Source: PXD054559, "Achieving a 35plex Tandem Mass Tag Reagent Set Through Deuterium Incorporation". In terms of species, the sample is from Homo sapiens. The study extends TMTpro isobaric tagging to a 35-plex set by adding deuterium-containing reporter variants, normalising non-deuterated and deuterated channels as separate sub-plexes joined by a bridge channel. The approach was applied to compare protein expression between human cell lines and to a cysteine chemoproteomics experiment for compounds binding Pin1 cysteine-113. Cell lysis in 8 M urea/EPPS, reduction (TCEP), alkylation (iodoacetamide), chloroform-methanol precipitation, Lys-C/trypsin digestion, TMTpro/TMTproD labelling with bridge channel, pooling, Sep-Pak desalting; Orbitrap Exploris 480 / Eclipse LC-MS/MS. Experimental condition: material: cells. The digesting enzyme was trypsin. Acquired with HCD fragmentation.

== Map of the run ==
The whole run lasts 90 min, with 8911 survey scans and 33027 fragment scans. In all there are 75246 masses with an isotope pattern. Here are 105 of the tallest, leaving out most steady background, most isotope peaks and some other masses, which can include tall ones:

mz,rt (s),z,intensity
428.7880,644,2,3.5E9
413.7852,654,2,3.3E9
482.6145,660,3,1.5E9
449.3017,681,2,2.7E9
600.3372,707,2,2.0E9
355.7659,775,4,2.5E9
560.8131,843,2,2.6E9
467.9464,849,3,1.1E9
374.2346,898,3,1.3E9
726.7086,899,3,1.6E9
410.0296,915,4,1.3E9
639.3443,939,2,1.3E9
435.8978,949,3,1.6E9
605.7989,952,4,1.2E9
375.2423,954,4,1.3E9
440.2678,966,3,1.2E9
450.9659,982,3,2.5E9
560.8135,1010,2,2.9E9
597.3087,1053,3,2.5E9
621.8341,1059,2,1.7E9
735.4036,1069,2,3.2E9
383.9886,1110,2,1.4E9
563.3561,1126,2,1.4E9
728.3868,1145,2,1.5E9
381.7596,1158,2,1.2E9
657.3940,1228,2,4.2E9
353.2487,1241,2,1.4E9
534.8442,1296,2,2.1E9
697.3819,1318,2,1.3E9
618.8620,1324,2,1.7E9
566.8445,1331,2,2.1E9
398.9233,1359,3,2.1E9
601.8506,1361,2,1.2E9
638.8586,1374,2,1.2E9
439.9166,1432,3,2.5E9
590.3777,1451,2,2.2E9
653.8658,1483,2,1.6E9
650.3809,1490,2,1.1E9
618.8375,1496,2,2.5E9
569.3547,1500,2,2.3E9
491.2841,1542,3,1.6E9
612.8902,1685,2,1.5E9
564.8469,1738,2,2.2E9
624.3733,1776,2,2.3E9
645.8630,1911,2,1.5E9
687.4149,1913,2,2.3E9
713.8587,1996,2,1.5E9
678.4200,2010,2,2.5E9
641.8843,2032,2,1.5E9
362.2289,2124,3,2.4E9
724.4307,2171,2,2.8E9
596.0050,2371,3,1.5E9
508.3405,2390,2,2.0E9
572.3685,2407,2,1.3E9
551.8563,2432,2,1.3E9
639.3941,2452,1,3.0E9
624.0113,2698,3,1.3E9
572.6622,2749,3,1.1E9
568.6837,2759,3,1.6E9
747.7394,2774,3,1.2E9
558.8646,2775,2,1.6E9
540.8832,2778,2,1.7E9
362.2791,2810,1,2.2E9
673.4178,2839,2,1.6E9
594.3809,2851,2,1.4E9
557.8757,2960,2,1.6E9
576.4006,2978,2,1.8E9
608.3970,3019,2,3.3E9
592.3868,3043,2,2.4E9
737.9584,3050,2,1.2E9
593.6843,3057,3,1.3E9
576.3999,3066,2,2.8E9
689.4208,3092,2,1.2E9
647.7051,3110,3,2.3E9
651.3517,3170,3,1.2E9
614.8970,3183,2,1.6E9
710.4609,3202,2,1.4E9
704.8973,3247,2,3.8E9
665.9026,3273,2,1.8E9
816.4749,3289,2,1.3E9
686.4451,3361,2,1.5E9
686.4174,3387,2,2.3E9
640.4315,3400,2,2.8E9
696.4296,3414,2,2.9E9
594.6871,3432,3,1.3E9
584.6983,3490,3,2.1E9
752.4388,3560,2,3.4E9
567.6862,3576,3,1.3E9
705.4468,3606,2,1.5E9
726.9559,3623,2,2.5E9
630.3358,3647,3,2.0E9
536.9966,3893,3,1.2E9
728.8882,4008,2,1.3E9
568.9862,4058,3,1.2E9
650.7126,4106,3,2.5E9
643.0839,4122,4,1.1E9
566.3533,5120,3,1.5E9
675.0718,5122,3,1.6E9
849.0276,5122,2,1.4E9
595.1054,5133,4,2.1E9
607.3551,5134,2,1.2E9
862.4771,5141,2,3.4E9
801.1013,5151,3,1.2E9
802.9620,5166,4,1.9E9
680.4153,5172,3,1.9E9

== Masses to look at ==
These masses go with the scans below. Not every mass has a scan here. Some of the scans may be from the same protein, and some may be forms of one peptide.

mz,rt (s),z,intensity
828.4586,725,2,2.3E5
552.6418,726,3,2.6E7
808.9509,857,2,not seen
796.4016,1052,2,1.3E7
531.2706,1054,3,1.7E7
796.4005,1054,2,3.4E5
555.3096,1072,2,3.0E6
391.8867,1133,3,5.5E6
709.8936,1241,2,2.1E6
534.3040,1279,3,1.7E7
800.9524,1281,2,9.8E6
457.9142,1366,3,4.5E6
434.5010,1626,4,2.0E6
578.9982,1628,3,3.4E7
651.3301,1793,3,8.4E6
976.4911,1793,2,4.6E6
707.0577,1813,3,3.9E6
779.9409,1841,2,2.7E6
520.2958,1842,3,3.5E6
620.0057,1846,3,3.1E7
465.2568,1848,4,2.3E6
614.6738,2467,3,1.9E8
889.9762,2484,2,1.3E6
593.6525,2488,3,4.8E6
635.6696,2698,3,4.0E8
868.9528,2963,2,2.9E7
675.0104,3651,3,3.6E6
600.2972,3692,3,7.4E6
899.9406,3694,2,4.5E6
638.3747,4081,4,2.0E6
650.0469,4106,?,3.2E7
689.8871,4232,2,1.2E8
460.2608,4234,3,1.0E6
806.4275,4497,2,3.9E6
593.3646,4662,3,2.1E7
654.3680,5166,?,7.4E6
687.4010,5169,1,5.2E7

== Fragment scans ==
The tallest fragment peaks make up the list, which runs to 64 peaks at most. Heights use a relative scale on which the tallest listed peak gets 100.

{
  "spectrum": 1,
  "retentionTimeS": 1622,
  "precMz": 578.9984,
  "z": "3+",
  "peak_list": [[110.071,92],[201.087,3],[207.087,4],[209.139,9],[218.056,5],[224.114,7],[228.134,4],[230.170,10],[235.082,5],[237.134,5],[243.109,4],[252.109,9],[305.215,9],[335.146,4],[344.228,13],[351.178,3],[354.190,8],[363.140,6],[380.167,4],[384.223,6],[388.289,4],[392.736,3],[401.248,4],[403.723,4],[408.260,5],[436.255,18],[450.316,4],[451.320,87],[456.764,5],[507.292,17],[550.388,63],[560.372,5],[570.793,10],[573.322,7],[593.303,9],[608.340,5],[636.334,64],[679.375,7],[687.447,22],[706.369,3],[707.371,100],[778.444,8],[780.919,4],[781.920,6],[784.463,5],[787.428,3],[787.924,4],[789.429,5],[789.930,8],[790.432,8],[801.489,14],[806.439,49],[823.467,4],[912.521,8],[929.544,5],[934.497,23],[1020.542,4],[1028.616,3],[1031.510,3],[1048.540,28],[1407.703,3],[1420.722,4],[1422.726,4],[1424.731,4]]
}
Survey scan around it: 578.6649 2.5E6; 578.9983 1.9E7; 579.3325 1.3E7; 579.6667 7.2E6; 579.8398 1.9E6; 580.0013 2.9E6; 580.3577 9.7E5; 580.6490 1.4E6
Peak labels: 451.320 is y1, 550.388 is y2, 687.447 is y3, 344.228 is y3 2+, 801.489 is y4, 401.248 is y4 2+, 929.544 is y5, 1028.616 is y6, 436.255 is b1, 507.292 is b2, 636.334 is b3, 707.371 is b4, 806.439 is b5, 934.497 is b6, 1048.540 is b7, 593.303 is b8 2+, 784.463 is y4-NH3, 392.736 is y4-NH3 2+, 912.521 is y5-NH3, 456.764 is y5-NH3 2+, 1031.510 is b7-NH3, 408.260 is a1, 608.340 is a3, 679.375 is a4, 778.444 is a5, 1020.542 is a7, 573.322 is precursor-NH3 3+, 201.087 is internal AE, 209.139 is internal HV-CO, 224.114 is internal NH-CO, 228.134 is internal VQ, 237.134 is internal HV, 243.109 is internal QN, 252.109 is internal NH, 351.178 is internal NHV, 380.167 is internal QNH, 110.071 is immonium H, 305.215 is tag ion
Potential peptides:
* [TMTpro]-MAEAVQNHVK[TMTpro] (confidence 99%)
Source protein: Thioredoxin reductase 2, mitochondrial (TXNRD2, Q9NNW7)

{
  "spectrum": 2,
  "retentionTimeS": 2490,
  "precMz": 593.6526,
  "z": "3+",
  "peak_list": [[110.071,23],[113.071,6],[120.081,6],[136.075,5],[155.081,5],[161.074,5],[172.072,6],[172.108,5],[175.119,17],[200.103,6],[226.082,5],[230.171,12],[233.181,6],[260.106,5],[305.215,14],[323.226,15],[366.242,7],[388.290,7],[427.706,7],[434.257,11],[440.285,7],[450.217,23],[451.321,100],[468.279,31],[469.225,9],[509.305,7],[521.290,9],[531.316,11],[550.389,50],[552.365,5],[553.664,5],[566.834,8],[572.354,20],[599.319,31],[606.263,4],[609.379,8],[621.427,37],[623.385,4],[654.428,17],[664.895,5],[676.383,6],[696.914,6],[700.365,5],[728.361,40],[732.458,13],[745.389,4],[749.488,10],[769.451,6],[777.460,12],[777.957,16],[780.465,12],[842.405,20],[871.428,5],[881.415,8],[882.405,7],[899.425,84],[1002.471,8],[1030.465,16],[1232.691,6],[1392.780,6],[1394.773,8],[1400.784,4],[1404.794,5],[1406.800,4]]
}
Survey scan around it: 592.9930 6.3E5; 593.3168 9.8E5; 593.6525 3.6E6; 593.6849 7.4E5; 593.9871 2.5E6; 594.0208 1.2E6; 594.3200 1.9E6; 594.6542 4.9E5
Peak labels: 451.321 is y1, 550.389 is y2, 621.427 is y3, 749.488 is y4, 468.279 is b1, 599.319 is b2, 728.361 is b3, 842.405 is b4, 899.425 is b5, 1030.465 is b6, 732.458 is y4-NH3, 881.415 is b5-H2O, 882.405 is b5-NH3, 440.285 is a1, 700.365 is a3, 871.428 is a5, 1002.471 is a6, 172.072 is internal NG, 172.108 is internal QA-CO, 200.103 is internal QA, 260.106 is internal MQ, 136.075 is immonium Y, 305.215 is tag ion
Potential peptides:
* [TMTpro]-YMENGMQAVK[TMTpro] (confidence 99%)
Source protein: E3 SUMO-protein ligase CBX4 (CBX4, O00257)

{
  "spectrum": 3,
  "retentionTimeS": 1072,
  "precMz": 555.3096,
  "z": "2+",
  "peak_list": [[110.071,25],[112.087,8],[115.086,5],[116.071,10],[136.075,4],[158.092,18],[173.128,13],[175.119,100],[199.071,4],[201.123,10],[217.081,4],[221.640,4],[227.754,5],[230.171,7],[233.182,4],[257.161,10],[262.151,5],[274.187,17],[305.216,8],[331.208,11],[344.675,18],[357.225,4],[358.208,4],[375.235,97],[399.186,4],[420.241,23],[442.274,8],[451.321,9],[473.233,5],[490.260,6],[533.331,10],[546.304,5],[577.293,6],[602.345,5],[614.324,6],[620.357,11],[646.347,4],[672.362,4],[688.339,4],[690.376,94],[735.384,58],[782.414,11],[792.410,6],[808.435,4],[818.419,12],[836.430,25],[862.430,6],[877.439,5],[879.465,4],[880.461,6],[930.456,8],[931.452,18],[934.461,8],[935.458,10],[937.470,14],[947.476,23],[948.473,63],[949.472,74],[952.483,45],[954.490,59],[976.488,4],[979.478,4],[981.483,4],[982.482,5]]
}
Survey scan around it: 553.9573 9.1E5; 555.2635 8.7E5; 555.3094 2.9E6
Peak labels: 175.119 is y1, 274.187 is y2, 375.235 is y3, 490.260 is y4, 577.293 is y5, 690.376 is y6, 420.241 is b1, 620.357 is b3, 735.384 is b4, 836.430 is b5, 158.092 is y1-NH3, 257.161 is y2-NH3, 357.225 is y3-H2O, 358.208 is y3-NH3, 473.233 is y4-NH3, 672.362 is y6-H2O, 602.345 is b3-H2O, 818.419 is b5-H2O, 808.435 is a5, 546.304 is precursor-H2O 2+, 173.128 is internal LS-CO, 199.071 is internal DT-H2O, 201.123 is internal LS, 217.081 is internal DT, 112.087 is immonium R-NH3, 305.216 is tag ion
Potential peptides:
* [TMTpro]-DLSDTVR (confidence 99%)
Source protein: N-alpha-acetyltransferase 15, NatA auxiliary subunit (NAA15, Q9BXJ9) (or a close relative)

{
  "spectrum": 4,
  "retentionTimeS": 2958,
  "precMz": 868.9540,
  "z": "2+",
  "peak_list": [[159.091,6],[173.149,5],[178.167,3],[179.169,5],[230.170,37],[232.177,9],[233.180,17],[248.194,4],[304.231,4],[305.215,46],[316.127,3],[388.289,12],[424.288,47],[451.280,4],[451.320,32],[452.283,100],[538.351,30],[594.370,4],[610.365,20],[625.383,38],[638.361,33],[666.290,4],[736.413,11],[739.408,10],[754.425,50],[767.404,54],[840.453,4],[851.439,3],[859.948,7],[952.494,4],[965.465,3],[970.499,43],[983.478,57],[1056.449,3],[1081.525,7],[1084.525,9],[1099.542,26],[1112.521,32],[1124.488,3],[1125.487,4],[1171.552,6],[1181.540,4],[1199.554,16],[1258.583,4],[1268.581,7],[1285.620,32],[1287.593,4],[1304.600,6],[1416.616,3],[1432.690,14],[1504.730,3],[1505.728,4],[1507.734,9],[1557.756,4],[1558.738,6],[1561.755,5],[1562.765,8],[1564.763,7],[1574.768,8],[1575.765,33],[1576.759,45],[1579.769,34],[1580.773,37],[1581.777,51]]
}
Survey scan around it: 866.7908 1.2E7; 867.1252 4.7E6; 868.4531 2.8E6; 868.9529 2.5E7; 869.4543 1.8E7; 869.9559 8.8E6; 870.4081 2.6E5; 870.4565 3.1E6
Peak labels: 451.320 is y1, 538.351 is y2, 625.383 is y3, 754.425 is y4, 970.499 is y6, 1099.542 is y7, 1285.620 is y8, 452.283 is b1, 638.361 is b2, 767.404 is b3, 983.478 is b5, 1112.521 is b6, 1199.554 is b7, 736.413 is y4-H2O, 851.439 is y5-H2O, 952.494 is y6-H2O, 1081.525 is y7-H2O, 965.465 is b5-H2O, 1181.540 is b7-H2O, 1268.581 is b8-H2O, 424.288 is a1, 610.365 is a2, 739.408 is a3, 1084.525 is a6, 1171.552 is a7, 859.948 is precursor-H2O 2+, 316.127 is internal WE, 159.091 is immonium W, 305.215 is tag ion
Potential peptides:
* [TMTpro]-FWETDESSK[TMTpro] (confidence 99%)
Source protein: Pumilio homolog 1 (PUM1, Q14671)

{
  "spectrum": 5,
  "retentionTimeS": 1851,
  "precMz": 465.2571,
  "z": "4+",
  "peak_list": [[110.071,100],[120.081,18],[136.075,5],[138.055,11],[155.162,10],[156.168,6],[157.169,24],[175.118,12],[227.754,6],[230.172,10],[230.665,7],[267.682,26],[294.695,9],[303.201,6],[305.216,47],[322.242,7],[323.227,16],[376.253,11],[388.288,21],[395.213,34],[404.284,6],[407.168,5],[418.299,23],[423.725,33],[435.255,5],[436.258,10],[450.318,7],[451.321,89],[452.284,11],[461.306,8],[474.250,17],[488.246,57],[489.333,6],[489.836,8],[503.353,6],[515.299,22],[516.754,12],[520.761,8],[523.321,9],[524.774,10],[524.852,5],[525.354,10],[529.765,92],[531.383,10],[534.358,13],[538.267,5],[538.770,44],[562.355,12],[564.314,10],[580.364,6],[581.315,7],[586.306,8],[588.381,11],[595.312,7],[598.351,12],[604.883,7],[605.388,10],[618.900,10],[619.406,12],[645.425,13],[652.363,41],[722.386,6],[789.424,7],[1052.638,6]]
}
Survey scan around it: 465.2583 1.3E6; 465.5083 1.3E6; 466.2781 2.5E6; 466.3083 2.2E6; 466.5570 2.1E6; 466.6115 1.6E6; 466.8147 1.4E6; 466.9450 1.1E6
Peak labels: 451.321 is y1, 598.351 is y2, 452.284 is b1, 523.321 is b2, 652.363 is b3, 789.424 is b4, 395.213 is b4 2+, 423.725 is b5 2+, 488.246 is b6 2+, 538.770 is b7 2+, 595.312 is b8 2+, 534.358 is y2-CH4SO, 529.765 is b7-H2O 2+, 586.306 is b8-H2O 2+, 110.071 is immonium H, 120.081 is immonium F, 305.216 is tag ion
Potential peptides:
* [TMTpro]-FAEHGETLAM[Oxidation]K[TMTpro] (confidence 99%)
Source protein: N-alpha-acetyltransferase 15, NatA auxiliary subunit (NAA15, Q9BXJ9) (or a close relative)

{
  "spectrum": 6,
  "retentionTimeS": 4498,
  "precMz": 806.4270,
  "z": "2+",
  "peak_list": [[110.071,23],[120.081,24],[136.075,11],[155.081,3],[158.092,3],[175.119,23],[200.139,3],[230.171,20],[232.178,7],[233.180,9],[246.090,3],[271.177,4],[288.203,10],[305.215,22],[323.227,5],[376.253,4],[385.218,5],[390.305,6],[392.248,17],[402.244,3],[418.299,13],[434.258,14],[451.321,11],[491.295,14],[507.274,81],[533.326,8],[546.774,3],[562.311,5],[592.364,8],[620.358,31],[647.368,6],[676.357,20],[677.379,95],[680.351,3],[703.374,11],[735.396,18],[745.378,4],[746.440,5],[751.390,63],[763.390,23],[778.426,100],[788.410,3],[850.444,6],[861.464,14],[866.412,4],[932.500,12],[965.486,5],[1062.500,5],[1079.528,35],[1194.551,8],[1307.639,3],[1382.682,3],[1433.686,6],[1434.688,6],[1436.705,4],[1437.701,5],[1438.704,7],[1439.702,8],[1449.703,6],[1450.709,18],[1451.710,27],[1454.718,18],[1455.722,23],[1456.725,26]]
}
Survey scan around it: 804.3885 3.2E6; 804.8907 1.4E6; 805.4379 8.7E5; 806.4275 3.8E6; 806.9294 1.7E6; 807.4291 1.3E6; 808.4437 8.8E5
Peak labels: 175.119 is y1, 288.203 is y2, 402.244 is y3, 680.351 is y5, 751.390 is y6, 866.412 is y7, 965.486 is y8, 1079.528 is y9, 1194.551 is y10, 418.299 is b1, 533.326 is b2, 647.368 is b3, 746.440 is b4, 861.464 is b5, 932.500 is b6, 158.092 is y1-NH3, 271.177 is y2-NH3, 385.218 is y3-NH3, 1062.500 is y9-NH3, 390.305 is a1, 120.081 is immonium F, 305.215 is tag ion
Potential peptides:
* [TMTpro]-IDNVDAFMNIR (confidence 99%)
Source protein: U7 snRNA-associated Sm-like protein LSm10 (LSM10, Q969L4)

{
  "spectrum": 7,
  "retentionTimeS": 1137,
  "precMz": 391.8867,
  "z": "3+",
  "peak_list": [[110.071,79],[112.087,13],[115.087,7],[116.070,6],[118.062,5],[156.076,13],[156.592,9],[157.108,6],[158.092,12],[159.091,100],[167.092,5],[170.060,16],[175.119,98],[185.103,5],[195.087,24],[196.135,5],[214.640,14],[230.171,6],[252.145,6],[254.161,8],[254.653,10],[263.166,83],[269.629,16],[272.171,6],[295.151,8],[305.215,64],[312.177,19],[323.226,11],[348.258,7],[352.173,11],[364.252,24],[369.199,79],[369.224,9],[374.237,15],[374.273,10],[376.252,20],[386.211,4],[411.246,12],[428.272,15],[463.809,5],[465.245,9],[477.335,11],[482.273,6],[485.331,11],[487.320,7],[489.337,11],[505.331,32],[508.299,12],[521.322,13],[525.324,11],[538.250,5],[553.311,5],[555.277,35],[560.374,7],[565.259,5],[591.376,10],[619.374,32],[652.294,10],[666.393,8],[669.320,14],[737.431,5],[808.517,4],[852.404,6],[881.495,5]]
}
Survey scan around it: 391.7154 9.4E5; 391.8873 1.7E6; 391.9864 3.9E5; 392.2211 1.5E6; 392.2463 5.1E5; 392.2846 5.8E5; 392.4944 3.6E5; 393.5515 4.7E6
Peak labels: 175.119 is y1, 312.177 is y2, 156.592 is y2 2+, 369.199 is y3, 185.103 is y3 2+, 555.277 is y4, 669.320 is y5, 505.331 is b2, 619.374 is b3, 157.108 is y1-H2O, 158.092 is y1-NH3, 295.151 is y2-NH3, 352.173 is y3-NH3, 538.250 is y4-NH3, 269.629 is y4-NH3 2+, 652.294 is y5-NH3, 487.320 is b2-H2O, 364.252 is a1, 477.335 is a2, 591.376 is a3, 386.211 is precursor-NH3 3+, 167.092 is internal GH-CO, 195.087 is internal GH, 110.071 is immonium H, 112.087 is immonium R-NH3, 159.091 is immonium W, 305.215 is tag ion
Potential peptides:
* [TMTpro]-SLNWGHR (confidence 98%)
Source protein: Thioredoxin reductase 2, mitochondrial (TXNRD2, Q9NNW7)

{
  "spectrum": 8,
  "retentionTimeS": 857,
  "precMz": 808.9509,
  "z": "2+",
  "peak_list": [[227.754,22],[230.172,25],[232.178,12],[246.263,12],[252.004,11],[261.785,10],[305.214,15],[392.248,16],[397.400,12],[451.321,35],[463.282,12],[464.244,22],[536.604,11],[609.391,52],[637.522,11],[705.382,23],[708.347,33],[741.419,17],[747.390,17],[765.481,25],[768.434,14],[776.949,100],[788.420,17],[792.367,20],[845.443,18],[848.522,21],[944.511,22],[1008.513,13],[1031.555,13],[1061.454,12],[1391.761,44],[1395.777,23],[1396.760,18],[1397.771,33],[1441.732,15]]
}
Peak labels: 451.321 is y1, 609.391 is y3, 765.481 is y5, 392.248 is b1, 463.282 is b2, 705.382 is b4, 1008.513 is b7, 848.522 is y6-CH4SO, 788.420 is b5-CH4SO, 845.443 is b6-CH4SO, 944.511 is b7-CH4SO, 776.949 is precursor-CH4SO 2+, 305.214 is tag ion
Potential peptides:
* [TMTpro]-SANQM[Oxidation]GVSAK[TMTpro] (confidence 99%)
Source protein: Mediator of RNA polymerase II transcription subunit 27 (MED27, Q6P2C8)

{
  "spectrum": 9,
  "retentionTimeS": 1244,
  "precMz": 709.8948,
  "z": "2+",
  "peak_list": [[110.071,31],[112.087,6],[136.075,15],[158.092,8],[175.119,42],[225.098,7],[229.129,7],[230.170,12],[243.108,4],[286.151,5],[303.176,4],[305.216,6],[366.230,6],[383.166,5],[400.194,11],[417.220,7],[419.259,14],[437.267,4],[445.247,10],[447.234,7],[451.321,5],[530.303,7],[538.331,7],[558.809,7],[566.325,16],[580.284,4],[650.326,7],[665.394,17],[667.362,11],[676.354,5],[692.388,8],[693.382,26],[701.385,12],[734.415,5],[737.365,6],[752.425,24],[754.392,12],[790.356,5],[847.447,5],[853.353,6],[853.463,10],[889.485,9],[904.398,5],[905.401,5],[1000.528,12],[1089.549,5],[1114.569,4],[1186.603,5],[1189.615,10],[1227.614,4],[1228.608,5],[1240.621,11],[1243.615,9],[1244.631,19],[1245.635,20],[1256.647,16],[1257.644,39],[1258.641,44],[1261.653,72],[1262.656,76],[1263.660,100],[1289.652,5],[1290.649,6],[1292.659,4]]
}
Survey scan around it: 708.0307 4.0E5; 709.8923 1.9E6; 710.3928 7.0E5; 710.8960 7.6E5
Peak labels: 175.119 is y1, 303.176 is y2, 417.220 is y3, 530.303 is y4, 667.362 is y5, 754.392 is y6, 853.463 is y7, 1000.528 is y8, 419.259 is b1, 566.325 is b2, 665.394 is b3, 752.425 is b4, 889.485 is b5, 445.247 is b5 2+, 558.809 is b7 2+, 158.092 is y1-NH3, 286.151 is y2-NH3, 400.194 is y3-NH3, 737.365 is y6-NH3, 734.415 is b4-H2O, 538.331 is a2, 701.385 is precursor-NH3 2+, 110.071 is immonium H, 112.087 is immonium R-NH3, 305.216 is tag ion
Potential peptides:
* [TMTpro]-NFVSHLNQR (confidence 99%)
Source protein: E3 ubiquitin-protein ligase RNF138 (RNF138, Q8WVD3)

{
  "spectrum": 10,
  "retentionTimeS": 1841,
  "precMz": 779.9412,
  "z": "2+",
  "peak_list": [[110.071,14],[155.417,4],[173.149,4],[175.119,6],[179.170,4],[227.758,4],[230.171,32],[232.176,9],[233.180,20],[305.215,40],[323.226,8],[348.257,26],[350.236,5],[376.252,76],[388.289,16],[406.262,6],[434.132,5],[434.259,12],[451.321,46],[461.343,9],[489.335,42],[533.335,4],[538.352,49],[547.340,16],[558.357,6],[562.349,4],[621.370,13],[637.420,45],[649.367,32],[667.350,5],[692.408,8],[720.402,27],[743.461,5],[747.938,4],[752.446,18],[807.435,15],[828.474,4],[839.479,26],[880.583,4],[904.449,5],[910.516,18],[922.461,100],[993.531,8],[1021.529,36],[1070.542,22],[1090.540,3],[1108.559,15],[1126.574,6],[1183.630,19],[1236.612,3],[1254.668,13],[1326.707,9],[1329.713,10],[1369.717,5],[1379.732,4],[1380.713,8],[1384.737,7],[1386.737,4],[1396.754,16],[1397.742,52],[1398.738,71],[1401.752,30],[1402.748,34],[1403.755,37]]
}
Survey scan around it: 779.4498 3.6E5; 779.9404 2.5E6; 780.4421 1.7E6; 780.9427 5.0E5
Peak labels: 451.321 is y1, 538.352 is y2, 637.420 is y3, 752.446 is y4, 839.479 is y5, 910.516 is y6, 1070.542 is y7, 1183.630 is y8, 376.252 is b1, 489.335 is b2, 649.367 is b3, 720.402 is b4, 807.435 is b5, 922.461 is b6, 1021.529 is b7, 1108.559 is b8, 904.449 is b6-H2O, 348.257 is a1, 461.343 is a2, 621.370 is a3, 692.408 is a4, 993.531 is a7, 434.132 is internal C[Carbamidomethyl]ASD, 305.215 is tag ion
Potential peptides:
* [TMTpro]-ALC[Carbamidomethyl]ASDVSK[TMTpro] (confidence 99%)
Source protein: Twisted gastrulation protein homolog 1 (TWSG1, Q9GZX9)

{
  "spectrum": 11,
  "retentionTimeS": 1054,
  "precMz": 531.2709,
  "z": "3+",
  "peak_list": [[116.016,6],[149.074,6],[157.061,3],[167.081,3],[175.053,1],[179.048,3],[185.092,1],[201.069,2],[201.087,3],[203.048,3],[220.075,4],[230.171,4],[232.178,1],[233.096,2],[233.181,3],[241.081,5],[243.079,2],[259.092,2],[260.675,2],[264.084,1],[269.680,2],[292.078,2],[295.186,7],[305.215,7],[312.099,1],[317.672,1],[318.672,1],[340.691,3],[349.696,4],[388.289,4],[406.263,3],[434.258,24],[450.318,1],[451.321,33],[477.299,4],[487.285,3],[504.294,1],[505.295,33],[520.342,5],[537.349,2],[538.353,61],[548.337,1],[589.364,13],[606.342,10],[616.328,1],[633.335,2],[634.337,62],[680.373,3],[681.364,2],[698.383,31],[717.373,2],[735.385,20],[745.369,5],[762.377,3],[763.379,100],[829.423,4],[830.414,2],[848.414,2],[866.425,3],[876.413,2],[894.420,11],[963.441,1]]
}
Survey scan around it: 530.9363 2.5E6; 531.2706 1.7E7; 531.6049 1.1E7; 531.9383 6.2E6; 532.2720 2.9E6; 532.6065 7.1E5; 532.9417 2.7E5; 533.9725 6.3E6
Peak labels: 451.321 is y1, 538.353 is y2, 269.680 is y2 2+, 698.383 is y3, 349.696 is y3 2+, 829.423 is y4, 434.258 is b1, 505.295 is b2, 634.337 is b3, 763.379 is b4, 894.420 is b5, 520.342 is y2-H2O, 260.675 is y2-H2O 2+, 680.373 is y3-H2O, 340.691 is y3-H2O 2+, 487.285 is b2-H2O, 616.328 is b3-H2O, 745.369 is b4-H2O, 876.413 is b5-H2O, 406.263 is a1, 477.299 is a2, 606.342 is a3, 735.385 is a4, 866.425 is a5, 201.087 is internal AE, 241.081 is internal EE-H2O, 259.092 is internal EE, 264.084 is internal MC[Carbamidomethyl]-CO, 292.078 is internal MC[Carbamidomethyl], 305.215 is tag ion
Potential peptides:
* [TMTpro]-EAEEMC[Carbamidomethyl]SK[TMTpro] (confidence 99%)
Source protein: N-alpha-acetyltransferase 15, NatA auxiliary subunit (NAA15, Q9BXJ9) (or a close relative)

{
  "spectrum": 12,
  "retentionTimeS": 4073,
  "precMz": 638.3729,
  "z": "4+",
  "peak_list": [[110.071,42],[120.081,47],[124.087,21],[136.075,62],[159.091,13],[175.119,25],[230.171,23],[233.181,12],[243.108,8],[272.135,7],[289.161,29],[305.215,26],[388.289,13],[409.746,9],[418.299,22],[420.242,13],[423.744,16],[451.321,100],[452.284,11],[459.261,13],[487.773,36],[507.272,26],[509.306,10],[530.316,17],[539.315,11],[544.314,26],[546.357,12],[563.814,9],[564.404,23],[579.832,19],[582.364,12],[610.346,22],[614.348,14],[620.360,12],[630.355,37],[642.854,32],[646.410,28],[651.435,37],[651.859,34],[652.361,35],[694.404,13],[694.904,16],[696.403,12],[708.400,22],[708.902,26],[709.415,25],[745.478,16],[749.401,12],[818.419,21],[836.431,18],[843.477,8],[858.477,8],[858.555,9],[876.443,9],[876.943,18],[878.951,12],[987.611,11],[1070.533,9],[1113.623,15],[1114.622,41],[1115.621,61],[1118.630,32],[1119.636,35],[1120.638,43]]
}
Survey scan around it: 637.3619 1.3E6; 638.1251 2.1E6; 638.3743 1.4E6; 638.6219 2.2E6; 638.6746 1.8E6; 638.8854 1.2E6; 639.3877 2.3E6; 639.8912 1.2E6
Peak labels: 451.321 is y1, 564.404 is y2, 651.435 is y3, 418.299 is b1, 546.357 is b2, 709.415 is b3, 423.744 is b4 2+, 459.261 is b5 2+, 487.773 is b6 2+, 544.314 is b7 2+, 579.832 is b8 2+, 651.859 is b10 2+, 708.400 is b11 2+, 642.854 is b10-H2O 2+, 110.071 is immonium H, 136.075 is immonium Y, 305.215 is tag ion, 652.361 is b10 2+ isotope, 708.902 is b11 2+ isotope
Potential peptides:
* [TMTpro]-LQYHAGLASGLLNQQSLK[TMTpro] with an M+1 precursor (confidence 95%)
Source protein: Mediator of RNA polymerase II transcription subunit 27 (MED27, Q6P2C8)

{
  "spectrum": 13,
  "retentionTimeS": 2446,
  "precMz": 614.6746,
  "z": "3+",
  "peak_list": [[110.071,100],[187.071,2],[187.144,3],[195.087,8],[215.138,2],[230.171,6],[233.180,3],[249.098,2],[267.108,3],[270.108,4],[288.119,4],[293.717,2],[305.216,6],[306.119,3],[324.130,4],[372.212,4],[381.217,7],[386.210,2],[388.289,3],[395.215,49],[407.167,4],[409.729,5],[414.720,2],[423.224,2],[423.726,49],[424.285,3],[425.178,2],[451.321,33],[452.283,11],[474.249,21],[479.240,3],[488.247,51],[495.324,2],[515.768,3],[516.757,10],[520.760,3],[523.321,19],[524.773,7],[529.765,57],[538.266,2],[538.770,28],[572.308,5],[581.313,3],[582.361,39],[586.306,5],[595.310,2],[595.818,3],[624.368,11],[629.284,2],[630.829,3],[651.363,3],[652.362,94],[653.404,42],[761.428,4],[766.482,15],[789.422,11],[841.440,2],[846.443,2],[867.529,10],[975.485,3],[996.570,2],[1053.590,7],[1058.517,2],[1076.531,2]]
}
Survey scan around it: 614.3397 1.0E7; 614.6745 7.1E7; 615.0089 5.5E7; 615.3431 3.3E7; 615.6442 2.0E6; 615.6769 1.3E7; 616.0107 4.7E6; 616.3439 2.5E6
Against scan 5, this peptide measures about 16.00 Da lighter. Shared peaks include scan 5's b3, b4, b4 2+, b5 2+, b6 2+, b7 2+, b8 2+ and y1. Shifted by that mass: that scan's y2 to 582.361.
Peak labels: 451.321 is y1, 582.361 is y2, 653.404 is y3, 766.482 is y4, 867.529 is y5, 996.570 is y6, 1053.590 is y7, 452.283 is b1, 523.321 is b2, 652.362 is b3, 789.422 is b4, 395.215 is b4 2+, 846.443 is b5, 423.726 is b5 2+, 975.485 is b6, 488.247 is b6 2+, 1076.531 is b7, 538.770 is b7 2+, 595.310 is b8 2+, 630.829 is b9 2+, 386.210 is b4-H2O 2+, 414.720 is b5-H2O 2+, 479.240 is b6-H2O 2+, 1058.517 is b7-H2O, 529.765 is b7-H2O 2+, 586.306 is b8-H2O 2+, 424.285 is a1, 495.324 is a2, 624.368 is a3, 761.428 is a4, 187.071 is internal GE, 187.144 is internal TL-CO, 195.087 is internal HG, 215.138 is internal TL, 249.098 is internal EH-H2O, 267.108 is internal EH, 270.108 is internal GET-H2O, 288.119 is internal GET, 306.119 is internal EHG-H2O, 324.130 is internal EHG, 425.178 is internal HGET, 110.071 is immonium H, 305.216 is tag ion
Potential peptides:
* [TMTpro]-FAEHGETLAMK[TMTpro] (confidence 99%)
Source protein: N-alpha-acetyltransferase 15, NatA auxiliary subunit (NAA15, Q9BXJ9) (or a close relative)

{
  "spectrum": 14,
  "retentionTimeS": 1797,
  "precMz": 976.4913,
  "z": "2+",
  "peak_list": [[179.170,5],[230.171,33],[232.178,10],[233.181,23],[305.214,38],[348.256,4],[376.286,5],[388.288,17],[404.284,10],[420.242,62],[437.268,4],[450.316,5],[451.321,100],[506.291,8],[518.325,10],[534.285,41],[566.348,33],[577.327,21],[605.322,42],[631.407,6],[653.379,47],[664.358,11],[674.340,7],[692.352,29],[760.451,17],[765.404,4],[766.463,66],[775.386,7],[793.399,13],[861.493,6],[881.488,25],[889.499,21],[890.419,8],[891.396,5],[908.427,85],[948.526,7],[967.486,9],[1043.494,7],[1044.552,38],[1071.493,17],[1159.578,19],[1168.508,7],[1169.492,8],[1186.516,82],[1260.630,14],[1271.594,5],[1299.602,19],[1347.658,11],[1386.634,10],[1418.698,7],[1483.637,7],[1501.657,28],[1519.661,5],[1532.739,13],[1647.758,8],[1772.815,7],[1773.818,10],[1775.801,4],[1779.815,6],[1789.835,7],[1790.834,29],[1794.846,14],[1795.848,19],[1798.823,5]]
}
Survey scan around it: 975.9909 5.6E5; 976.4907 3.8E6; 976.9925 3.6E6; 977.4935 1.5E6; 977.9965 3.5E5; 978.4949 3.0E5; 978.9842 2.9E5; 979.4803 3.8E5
Peak labels: 451.321 is y1, 566.348 is y2, 653.379 is y3, 766.463 is y4, 881.488 is y5, 1044.552 is y6, 1159.578 is y7, 1260.630 is y8, 1347.658 is y9, 674.340 is y9 2+, 1418.698 is y10, 1532.739 is y11, 420.242 is b1, 534.285 is b2, 605.322 is b3, 692.352 is b4, 793.399 is b5, 908.427 is b6, 1071.493 is b7, 1186.516 is b8, 1299.602 is b9, 1386.634 is b10, 1501.657 is b11, 775.386 is b5-H2O, 890.419 is b6-H2O, 891.396 is b6-NH3, 1168.508 is b8-H2O, 1169.492 is b8-NH3, 506.291 is a2, 577.327 is a3, 664.358 is a4, 765.404 is a5, 1043.494 is a7, 967.486 is precursor-H2O 2+, 305.214 is tag ion
Potential peptides:
* [TMTpro]-N[Deamidated]NASTDYDLSDK[TMTpro] (confidence 99%)
Source protein: Large ribosomal subunit protein uL3 (RPL3, P39023)

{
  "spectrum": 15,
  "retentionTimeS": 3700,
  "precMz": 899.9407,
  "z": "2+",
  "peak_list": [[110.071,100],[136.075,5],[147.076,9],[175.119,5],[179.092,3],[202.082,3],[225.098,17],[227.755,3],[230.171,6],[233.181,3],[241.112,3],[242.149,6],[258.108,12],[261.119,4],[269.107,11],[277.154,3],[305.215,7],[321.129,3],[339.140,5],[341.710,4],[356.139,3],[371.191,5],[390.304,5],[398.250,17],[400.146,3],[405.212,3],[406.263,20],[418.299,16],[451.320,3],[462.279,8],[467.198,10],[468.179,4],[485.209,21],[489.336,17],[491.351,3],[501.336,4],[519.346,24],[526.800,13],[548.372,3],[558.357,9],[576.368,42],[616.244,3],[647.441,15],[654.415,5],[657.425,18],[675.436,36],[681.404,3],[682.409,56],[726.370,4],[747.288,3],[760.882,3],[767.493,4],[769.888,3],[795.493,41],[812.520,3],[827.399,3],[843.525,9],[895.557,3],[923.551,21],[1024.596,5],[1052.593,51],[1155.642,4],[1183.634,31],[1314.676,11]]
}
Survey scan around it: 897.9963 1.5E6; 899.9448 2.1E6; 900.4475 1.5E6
Peak labels: 147.076 is y1, 261.119 is y2, 485.209 is y4, 616.244 is y5, 747.288 is y6, 406.263 is b1, 519.346 is b2, 682.409 is b3, 795.493 is b4, 923.551 is b5, 1052.593 is b6, 1183.634 is b7, 1314.676 is b8, 726.370 is b9 2+, 769.888 is b10 2+, 467.198 is y4-H2O, 468.179 is y4-NH3, 501.336 is b2-H2O, 760.882 is b10-H2O 2+, 491.351 is a2, 654.415 is a3, 767.493 is a4, 895.557 is a5, 1024.596 is a6, 1155.642 is a7, 202.082 is internal SN, 225.098 is internal HS, 241.112 is internal MH-CO, 242.149 is internal LQ, 258.108 is internal QE, 269.107 is internal MH, 277.154 is internal IY, 321.129 is internal HSN-H2O, 339.140 is internal HSN, 356.139 is internal MHS, 371.191 is internal LQE, 400.146 is internal MMH, 405.212 is internal YLQ, 110.071 is immonium H, 136.075 is immonium Y, 305.215 is tag ion
Potential peptides:
* [TMTpro]-TIYLQEMMHSNQ (confidence 99%)
Source protein: Probable ATP-dependent RNA helicase DDX20 (DDX20, Q9UHI6)

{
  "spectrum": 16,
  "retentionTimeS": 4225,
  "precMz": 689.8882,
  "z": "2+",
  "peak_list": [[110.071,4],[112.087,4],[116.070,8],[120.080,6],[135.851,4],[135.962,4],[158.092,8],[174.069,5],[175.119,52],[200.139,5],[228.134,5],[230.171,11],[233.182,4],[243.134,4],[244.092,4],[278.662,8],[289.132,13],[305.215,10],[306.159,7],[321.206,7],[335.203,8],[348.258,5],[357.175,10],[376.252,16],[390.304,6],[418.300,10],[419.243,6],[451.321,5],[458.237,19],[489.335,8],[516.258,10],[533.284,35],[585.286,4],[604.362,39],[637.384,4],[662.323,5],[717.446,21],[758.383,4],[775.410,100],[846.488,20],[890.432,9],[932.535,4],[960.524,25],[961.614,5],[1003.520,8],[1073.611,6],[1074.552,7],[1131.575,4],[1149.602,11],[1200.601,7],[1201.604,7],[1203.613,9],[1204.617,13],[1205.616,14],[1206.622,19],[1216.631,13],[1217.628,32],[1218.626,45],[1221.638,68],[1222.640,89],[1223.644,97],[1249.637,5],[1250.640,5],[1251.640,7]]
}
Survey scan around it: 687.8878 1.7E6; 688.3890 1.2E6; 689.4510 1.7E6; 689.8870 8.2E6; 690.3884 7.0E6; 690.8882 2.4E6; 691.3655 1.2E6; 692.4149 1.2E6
Peak labels: 175.119 is y1, 306.159 is y2, 419.243 is y3, 533.284 is y4, 662.323 is y5, 775.410 is y6, 890.432 is y7, 1003.520 is y8, 376.252 is b1, 489.335 is b2, 604.362 is b3, 717.446 is b4, 846.488 is b5, 960.524 is b6, 1073.611 is b7, 158.092 is y1-NH3, 289.132 is y2-NH3, 516.258 is y4-NH3, 758.383 is y6-NH3, 348.258 is a1, 932.535 is a6, 357.175 is internal LEN, 112.087 is immonium R-NH3, 305.215 is tag ion
Potential peptides:
* [TMTpro]-ALDLENIMR (confidence 99%)
Source protein: E3 ubiquitin-protein ligase RNF138 (RNF138, Q8WVD3)

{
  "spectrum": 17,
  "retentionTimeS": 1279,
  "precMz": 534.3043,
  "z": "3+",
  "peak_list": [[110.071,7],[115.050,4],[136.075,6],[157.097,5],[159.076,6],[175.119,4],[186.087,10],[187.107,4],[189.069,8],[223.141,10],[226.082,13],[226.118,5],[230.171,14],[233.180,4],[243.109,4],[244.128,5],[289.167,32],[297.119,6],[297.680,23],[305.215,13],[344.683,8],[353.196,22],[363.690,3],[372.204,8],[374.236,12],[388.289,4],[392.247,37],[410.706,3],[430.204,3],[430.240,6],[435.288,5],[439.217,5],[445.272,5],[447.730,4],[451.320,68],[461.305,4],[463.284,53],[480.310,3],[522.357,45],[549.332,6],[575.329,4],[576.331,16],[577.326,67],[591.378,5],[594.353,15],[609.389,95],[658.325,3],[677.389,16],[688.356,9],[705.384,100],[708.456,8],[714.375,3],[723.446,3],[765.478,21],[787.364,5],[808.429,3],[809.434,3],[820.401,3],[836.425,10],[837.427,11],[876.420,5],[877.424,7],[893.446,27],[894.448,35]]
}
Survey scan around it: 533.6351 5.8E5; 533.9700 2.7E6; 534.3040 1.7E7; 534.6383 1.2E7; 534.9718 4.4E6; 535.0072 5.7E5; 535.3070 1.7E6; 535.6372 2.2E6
Relative to scan 8, this peptide measures about 16.00 Da lighter. Shared peaks include that scan's b1, b2, b4, y1, y3 and y5.
Peak labels: 451.320 is y1, 522.357 is y2, 609.389 is y3, 708.456 is y4, 765.478 is y5, 392.247 is b1, 463.284 is b2, 577.326 is b3, 705.384 is b4, 836.425 is b5, 893.446 is b6, 591.378 is y3-H2O, 374.236 is y5-H2O 2+, 445.272 is b2-H2O, 688.356 is b4-NH3, 876.420 is b6-NH3, 435.288 is a2, 549.332 is a3, 677.389 is a4, 808.429 is a5, 157.097 is internal GV, 159.076 is internal SA, 186.087 is internal AN, 187.107 is internal VS, 189.069 is internal MG, 226.118 is internal GVS-H2O, 243.109 is internal NQ, 244.128 is internal GVS, 305.215 is tag ion, 837.427 is b5 isotope
Potential peptides:
* [TMTpro]-SANQMGVSAK[TMTpro] (confidence 99%)
Source protein: Mediator of RNA polymerase II transcription subunit 27 (MED27, Q6P2C8)

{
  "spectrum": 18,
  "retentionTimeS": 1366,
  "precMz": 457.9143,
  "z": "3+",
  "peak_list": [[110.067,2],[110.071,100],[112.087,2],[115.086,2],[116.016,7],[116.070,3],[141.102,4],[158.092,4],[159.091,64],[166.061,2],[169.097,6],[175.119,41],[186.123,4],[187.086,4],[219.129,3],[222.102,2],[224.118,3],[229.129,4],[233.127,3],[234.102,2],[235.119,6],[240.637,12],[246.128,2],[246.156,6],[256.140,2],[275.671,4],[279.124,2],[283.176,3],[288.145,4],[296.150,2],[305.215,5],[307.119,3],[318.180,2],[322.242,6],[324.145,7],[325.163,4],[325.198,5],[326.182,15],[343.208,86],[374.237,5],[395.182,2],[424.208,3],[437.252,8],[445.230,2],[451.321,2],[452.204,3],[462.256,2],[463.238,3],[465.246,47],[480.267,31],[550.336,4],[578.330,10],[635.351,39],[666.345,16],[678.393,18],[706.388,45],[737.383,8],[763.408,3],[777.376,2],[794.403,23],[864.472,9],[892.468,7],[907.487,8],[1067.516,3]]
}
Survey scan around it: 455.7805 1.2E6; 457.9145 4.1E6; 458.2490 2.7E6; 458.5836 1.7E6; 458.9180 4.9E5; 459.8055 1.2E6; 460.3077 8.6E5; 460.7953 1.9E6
Peak labels: 175.119 is y1, 246.156 is y2, 343.208 is y3, 480.267 is y4, 240.637 is y4 2+, 666.345 is y5, 737.383 is y6, 794.403 is y7, 907.487 is y8, 465.246 is b1, 578.330 is b2, 635.351 is b3, 706.388 is b4, 892.468 is b5, 158.092 is y1-NH3, 229.129 is y2-NH3, 325.198 is y3-H2O, 326.182 is y3-NH3, 462.256 is y4-H2O, 463.238 is y4-NH3, 325.163 is y5-NH3 2+, 777.376 is y7-NH3, 437.252 is a1, 550.336 is a2, 678.393 is a4, 864.472 is a5, 141.102 is internal PA-CO, 169.097 is internal PA, 235.119 is internal HP, 296.150 is internal WH-CO, 324.145 is internal WH, 395.182 is internal AWH, 452.204 is internal GAWH, 110.071 is immonium H, 112.087 is immonium R-NH3, 159.091 is immonium W, 305.215 is tag ion
Potential peptides:
* [TMTpro]-C[Carbamidomethyl]IGAWHPAR (confidence 99%)
Source protein: Large ribosomal subunit protein uL3 (RPL3, P39023) (or a close relative)

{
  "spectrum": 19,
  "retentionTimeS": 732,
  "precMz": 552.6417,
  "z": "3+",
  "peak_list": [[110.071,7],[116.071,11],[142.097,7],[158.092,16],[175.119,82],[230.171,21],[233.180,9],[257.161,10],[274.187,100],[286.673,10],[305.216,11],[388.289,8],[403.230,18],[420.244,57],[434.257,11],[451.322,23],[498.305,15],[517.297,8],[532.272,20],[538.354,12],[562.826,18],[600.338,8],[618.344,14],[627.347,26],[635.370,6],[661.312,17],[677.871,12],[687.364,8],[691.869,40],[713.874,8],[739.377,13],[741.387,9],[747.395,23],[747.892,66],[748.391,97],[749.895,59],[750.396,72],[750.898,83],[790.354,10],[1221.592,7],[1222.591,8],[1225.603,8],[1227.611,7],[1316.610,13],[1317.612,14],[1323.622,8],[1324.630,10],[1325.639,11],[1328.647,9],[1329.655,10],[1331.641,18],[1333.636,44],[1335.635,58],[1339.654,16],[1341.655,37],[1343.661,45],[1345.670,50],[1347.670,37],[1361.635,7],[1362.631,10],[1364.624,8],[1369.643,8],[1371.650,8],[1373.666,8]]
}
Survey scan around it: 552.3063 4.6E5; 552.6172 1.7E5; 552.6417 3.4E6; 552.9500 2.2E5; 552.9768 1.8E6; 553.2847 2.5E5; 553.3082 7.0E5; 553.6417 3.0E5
Peak labels: 175.119 is y1, 274.187 is y2, 403.230 is y3, 532.272 is y4, 661.312 is y5, 790.354 is y6, 434.257 is b1, 498.305 is b3 2+, 562.826 is b4 2+, 627.347 is b5 2+, 691.869 is b6 2+, 158.092 is y1-NH3, 257.161 is y2-NH3, 618.344 is b5-H2O 2+, 305.216 is tag ion
Potential peptides:
* [TMTpro]-EK[TMTpro]EEEEVR (confidence 99%)
Source protein: DnaJ homolog subfamily C member 2 (DNAJC2, Q99543)

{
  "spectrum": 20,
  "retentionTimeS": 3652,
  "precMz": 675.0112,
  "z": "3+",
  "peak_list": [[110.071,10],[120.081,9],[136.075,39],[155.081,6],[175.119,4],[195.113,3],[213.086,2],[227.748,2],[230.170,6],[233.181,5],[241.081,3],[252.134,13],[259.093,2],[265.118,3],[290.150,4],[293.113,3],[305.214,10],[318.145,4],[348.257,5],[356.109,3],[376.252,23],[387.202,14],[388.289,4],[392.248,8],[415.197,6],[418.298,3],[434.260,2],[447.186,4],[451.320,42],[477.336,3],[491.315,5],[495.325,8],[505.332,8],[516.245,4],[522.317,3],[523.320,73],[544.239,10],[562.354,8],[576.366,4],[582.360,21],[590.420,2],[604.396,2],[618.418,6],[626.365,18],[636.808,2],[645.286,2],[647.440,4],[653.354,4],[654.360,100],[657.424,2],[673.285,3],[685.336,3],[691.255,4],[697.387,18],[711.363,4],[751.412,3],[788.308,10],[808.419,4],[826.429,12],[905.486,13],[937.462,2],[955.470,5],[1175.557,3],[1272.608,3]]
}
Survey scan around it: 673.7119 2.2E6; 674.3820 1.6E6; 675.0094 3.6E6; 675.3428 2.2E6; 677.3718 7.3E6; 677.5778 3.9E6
Peak labels: 451.320 is y1, 582.360 is y2, 697.387 is y3, 826.429 is y4, 955.470 is y5, 1175.557 is y7, 1272.608 is y8, 636.808 is y8 2+, 685.336 is y9 2+, 376.252 is b1, 523.320 is b2, 654.360 is b3, 751.412 is b4, 905.486 is b6, 808.419 is y4-H2O, 937.462 is y5-H2O, 348.257 is a1, 495.325 is a2, 626.365 is a3, 155.081 is internal PG, 195.113 is internal PP, 241.081 is internal EE-H2O, 252.134 is internal PPG, 259.093 is internal EE, 265.118 is internal YE-CO, 293.113 is internal YE, 318.145 is internal PGY, 415.197 is internal PPGY, 447.186 is internal PGYE, 544.239 is internal PPGYE, 673.285 is internal PPGYEE, 691.255 is internal PGYEED, 120.081 is immonium F, 136.075 is immonium Y, 305.214 is tag ion
Potential peptides:
* [TMTpro]-AFMPPGYEEDMK[TMTpro] (confidence 99%)
Source protein: N-alpha-acetyltransferase 15, NatA auxiliary subunit (NAA15, Q9BXJ9)

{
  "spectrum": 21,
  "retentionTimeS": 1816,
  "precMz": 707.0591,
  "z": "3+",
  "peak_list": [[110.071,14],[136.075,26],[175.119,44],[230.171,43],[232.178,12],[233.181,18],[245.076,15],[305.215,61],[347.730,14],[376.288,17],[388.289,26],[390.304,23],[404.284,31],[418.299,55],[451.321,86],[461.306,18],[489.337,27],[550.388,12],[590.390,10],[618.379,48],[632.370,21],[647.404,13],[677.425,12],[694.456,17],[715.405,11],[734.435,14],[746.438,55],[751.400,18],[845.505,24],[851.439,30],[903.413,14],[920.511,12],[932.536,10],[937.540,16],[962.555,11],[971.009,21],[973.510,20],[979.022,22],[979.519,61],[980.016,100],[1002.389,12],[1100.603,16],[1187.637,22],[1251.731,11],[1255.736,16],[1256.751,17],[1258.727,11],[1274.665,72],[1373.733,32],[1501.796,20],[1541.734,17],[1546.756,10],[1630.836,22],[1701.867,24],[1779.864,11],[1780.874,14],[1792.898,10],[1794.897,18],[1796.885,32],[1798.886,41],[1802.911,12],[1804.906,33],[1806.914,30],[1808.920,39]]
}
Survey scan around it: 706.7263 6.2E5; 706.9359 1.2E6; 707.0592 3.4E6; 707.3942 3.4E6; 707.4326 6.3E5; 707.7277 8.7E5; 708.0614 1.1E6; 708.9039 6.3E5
Peak labels: 175.119 is y1, 694.456 is y3, 347.730 is y3 2+, 937.540 is y5, 1100.603 is y6, 1187.637 is y7, 1274.665 is y8, 1373.733 is y9, 1501.796 is y10, 751.400 is y10 2+, 1630.836 is y11, 1701.867 is y12, 851.439 is y12 2+, 418.299 is b1, 489.337 is b2, 618.379 is b3, 746.438 is b4, 845.505 is b5, 932.536 is b6, 677.425 is y3-NH3, 920.511 is y5-NH3, 390.304 is a1, 590.390 is a3, 136.075 is immonium Y, 305.215 is tag ion
Potential peptides:
* [TMTpro]-LAEQVSSYNESK[TMTpro]R (confidence 99%)
Source protein: GPALPP motifs-containing protein 1 (GPALPP1, Q8IXQ4)

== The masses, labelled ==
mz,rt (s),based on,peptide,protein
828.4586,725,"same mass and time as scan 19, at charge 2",[TMTpro]-EK[TMTpro]EEEEVR,DNAJC2
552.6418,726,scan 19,[TMTpro]-EK[TMTpro]EEEEVR,DNAJC2
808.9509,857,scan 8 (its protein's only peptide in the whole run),[TMTpro]-SANQM[Oxidation]GVSAK[TMTpro],MED27 (rests on one peptide)
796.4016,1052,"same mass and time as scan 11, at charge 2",[TMTpro]-EAEEMC[Carbamidomethyl]SK[TMTpro],NAA15 (or a close relative)
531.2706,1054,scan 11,[TMTpro]-EAEEMC[Carbamidomethyl]SK[TMTpro],NAA15 (or a close relative)
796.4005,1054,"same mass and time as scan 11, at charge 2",[TMTpro]-EAEEMC[Carbamidomethyl]SK[TMTpro],NAA15 (or a close relative)
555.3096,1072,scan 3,[TMTpro]-DLSDTVR,NAA15 (or a close relative)
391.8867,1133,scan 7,[TMTpro]-SLNWGHR,TXNRD2
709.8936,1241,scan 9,[TMTpro]-NFVSHLNQR,RNF138
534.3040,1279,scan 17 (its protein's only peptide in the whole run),[TMTpro]-SANQMGVSAK[TMTpro],MED27 (rests on one peptide)
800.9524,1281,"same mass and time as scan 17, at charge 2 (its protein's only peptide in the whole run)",[TMTpro]-SANQMGVSAK[TMTpro],MED27 (rests on one peptide)
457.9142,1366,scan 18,[TMTpro]-C[Carbamidomethyl]IGAWHPAR,RPL3 (or a close relative)
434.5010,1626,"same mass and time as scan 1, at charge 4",[TMTpro]-MAEAVQNHVK[TMTpro],TXNRD2
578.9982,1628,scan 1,[TMTpro]-MAEAVQNHVK[TMTpro],TXNRD2
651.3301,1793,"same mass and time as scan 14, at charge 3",[TMTpro]-N[Deamidated]NASTDYDLSDK[TMTpro],RPL3
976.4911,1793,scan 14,[TMTpro]-N[Deamidated]NASTDYDLSDK[TMTpro],RPL3
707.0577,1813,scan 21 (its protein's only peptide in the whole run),[TMTpro]-LAEQVSSYNESK[TMTpro]R,GPALPP1 (rests on one peptide)
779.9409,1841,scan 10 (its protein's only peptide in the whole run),[TMTpro]-ALC[Carbamidomethyl]ASDVSK[TMTpro],TWSG1 (rests on one peptide)
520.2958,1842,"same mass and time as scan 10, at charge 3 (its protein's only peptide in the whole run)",[TMTpro]-ALC[Carbamidomethyl]ASDVSK[TMTpro],TWSG1 (rests on one peptide)
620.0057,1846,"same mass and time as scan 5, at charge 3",[TMTpro]-FAEHGETLAM[Oxidation]K[TMTpro],NAA15 (or a close relative)
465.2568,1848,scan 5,[TMTpro]-FAEHGETLAM[Oxidation]K[TMTpro],NAA15 (or a close relative)
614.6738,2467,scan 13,[TMTpro]-FAEHGETLAMK[TMTpro],NAA15 (or a close relative)
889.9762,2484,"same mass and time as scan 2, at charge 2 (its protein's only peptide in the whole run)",[TMTpro]-YMENGMQAVK[TMTpro],CBX4 (rests on one peptide)
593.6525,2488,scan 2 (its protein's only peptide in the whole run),[TMTpro]-YMENGMQAVK[TMTpro],CBX4 (rests on one peptide)
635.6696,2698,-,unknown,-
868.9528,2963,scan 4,[TMTpro]-FWETDESSK[TMTpro],PUM1
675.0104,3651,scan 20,[TMTpro]-AFMPPGYEEDMK[TMTpro],NAA15
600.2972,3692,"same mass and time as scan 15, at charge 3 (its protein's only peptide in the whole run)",[TMTpro]-TIYLQEMMHSNQ,DDX20 (rests on one peptide)
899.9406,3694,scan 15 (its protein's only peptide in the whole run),[TMTpro]-TIYLQEMMHSNQ,DDX20 (rests on one peptide)
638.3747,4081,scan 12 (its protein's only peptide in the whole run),[TMTpro]-LQYHAGLASGLLNQQSLK[TMTpro] with an M+1 precursor,MED27 (rests on one peptide)
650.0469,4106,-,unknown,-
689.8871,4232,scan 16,[TMTpro]-ALDLENIMR,RNF138
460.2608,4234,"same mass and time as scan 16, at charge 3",[TMTpro]-ALDLENIMR,RNF138
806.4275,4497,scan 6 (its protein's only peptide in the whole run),[TMTpro]-IDNVDAFMNIR,LSM10 (rests on one peptide)
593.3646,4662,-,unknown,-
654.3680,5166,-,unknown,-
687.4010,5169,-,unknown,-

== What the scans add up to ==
- Scans 1 and 7: 2 peptides of Thioredoxin reductase 2, mitochondrial (TXNRD2, Q9NNW7). These scans cover residues 128-144 of its 524 residues.
- Scans 3, 5, 11, 13 and 20: 4 peptides of N-alpha-acetyltransferase 15, NatA auxiliary subunit (NAA15, Q9BXJ9). These scans cover residues 42-52, 460-467, 725-731 and 837-848 of its 866 residues. 3 of the peptides could also come from a close relative.
- Scans 8, 12 and 17: 2 peptides of Mediator of RNA polymerase II transcription subunit 27 (MED27, Q6P2C8). These scans cover residues 117-134 and 136-145 of its 311 residues.
- Scans 9 and 16: 2 peptides of E3 ubiquitin-protein ligase RNF138 (RNF138, Q8WVD3). These scans cover residues 72-80 and 206-214 of its 245 residues.
- Scans 14 and 18: 2 peptides of Large ribosomal subunit protein uL3 (RPL3, P39023). These scans cover residues 253-261 and 301-312 of its 403 residues. 1 of the peptides could also come from a close relative.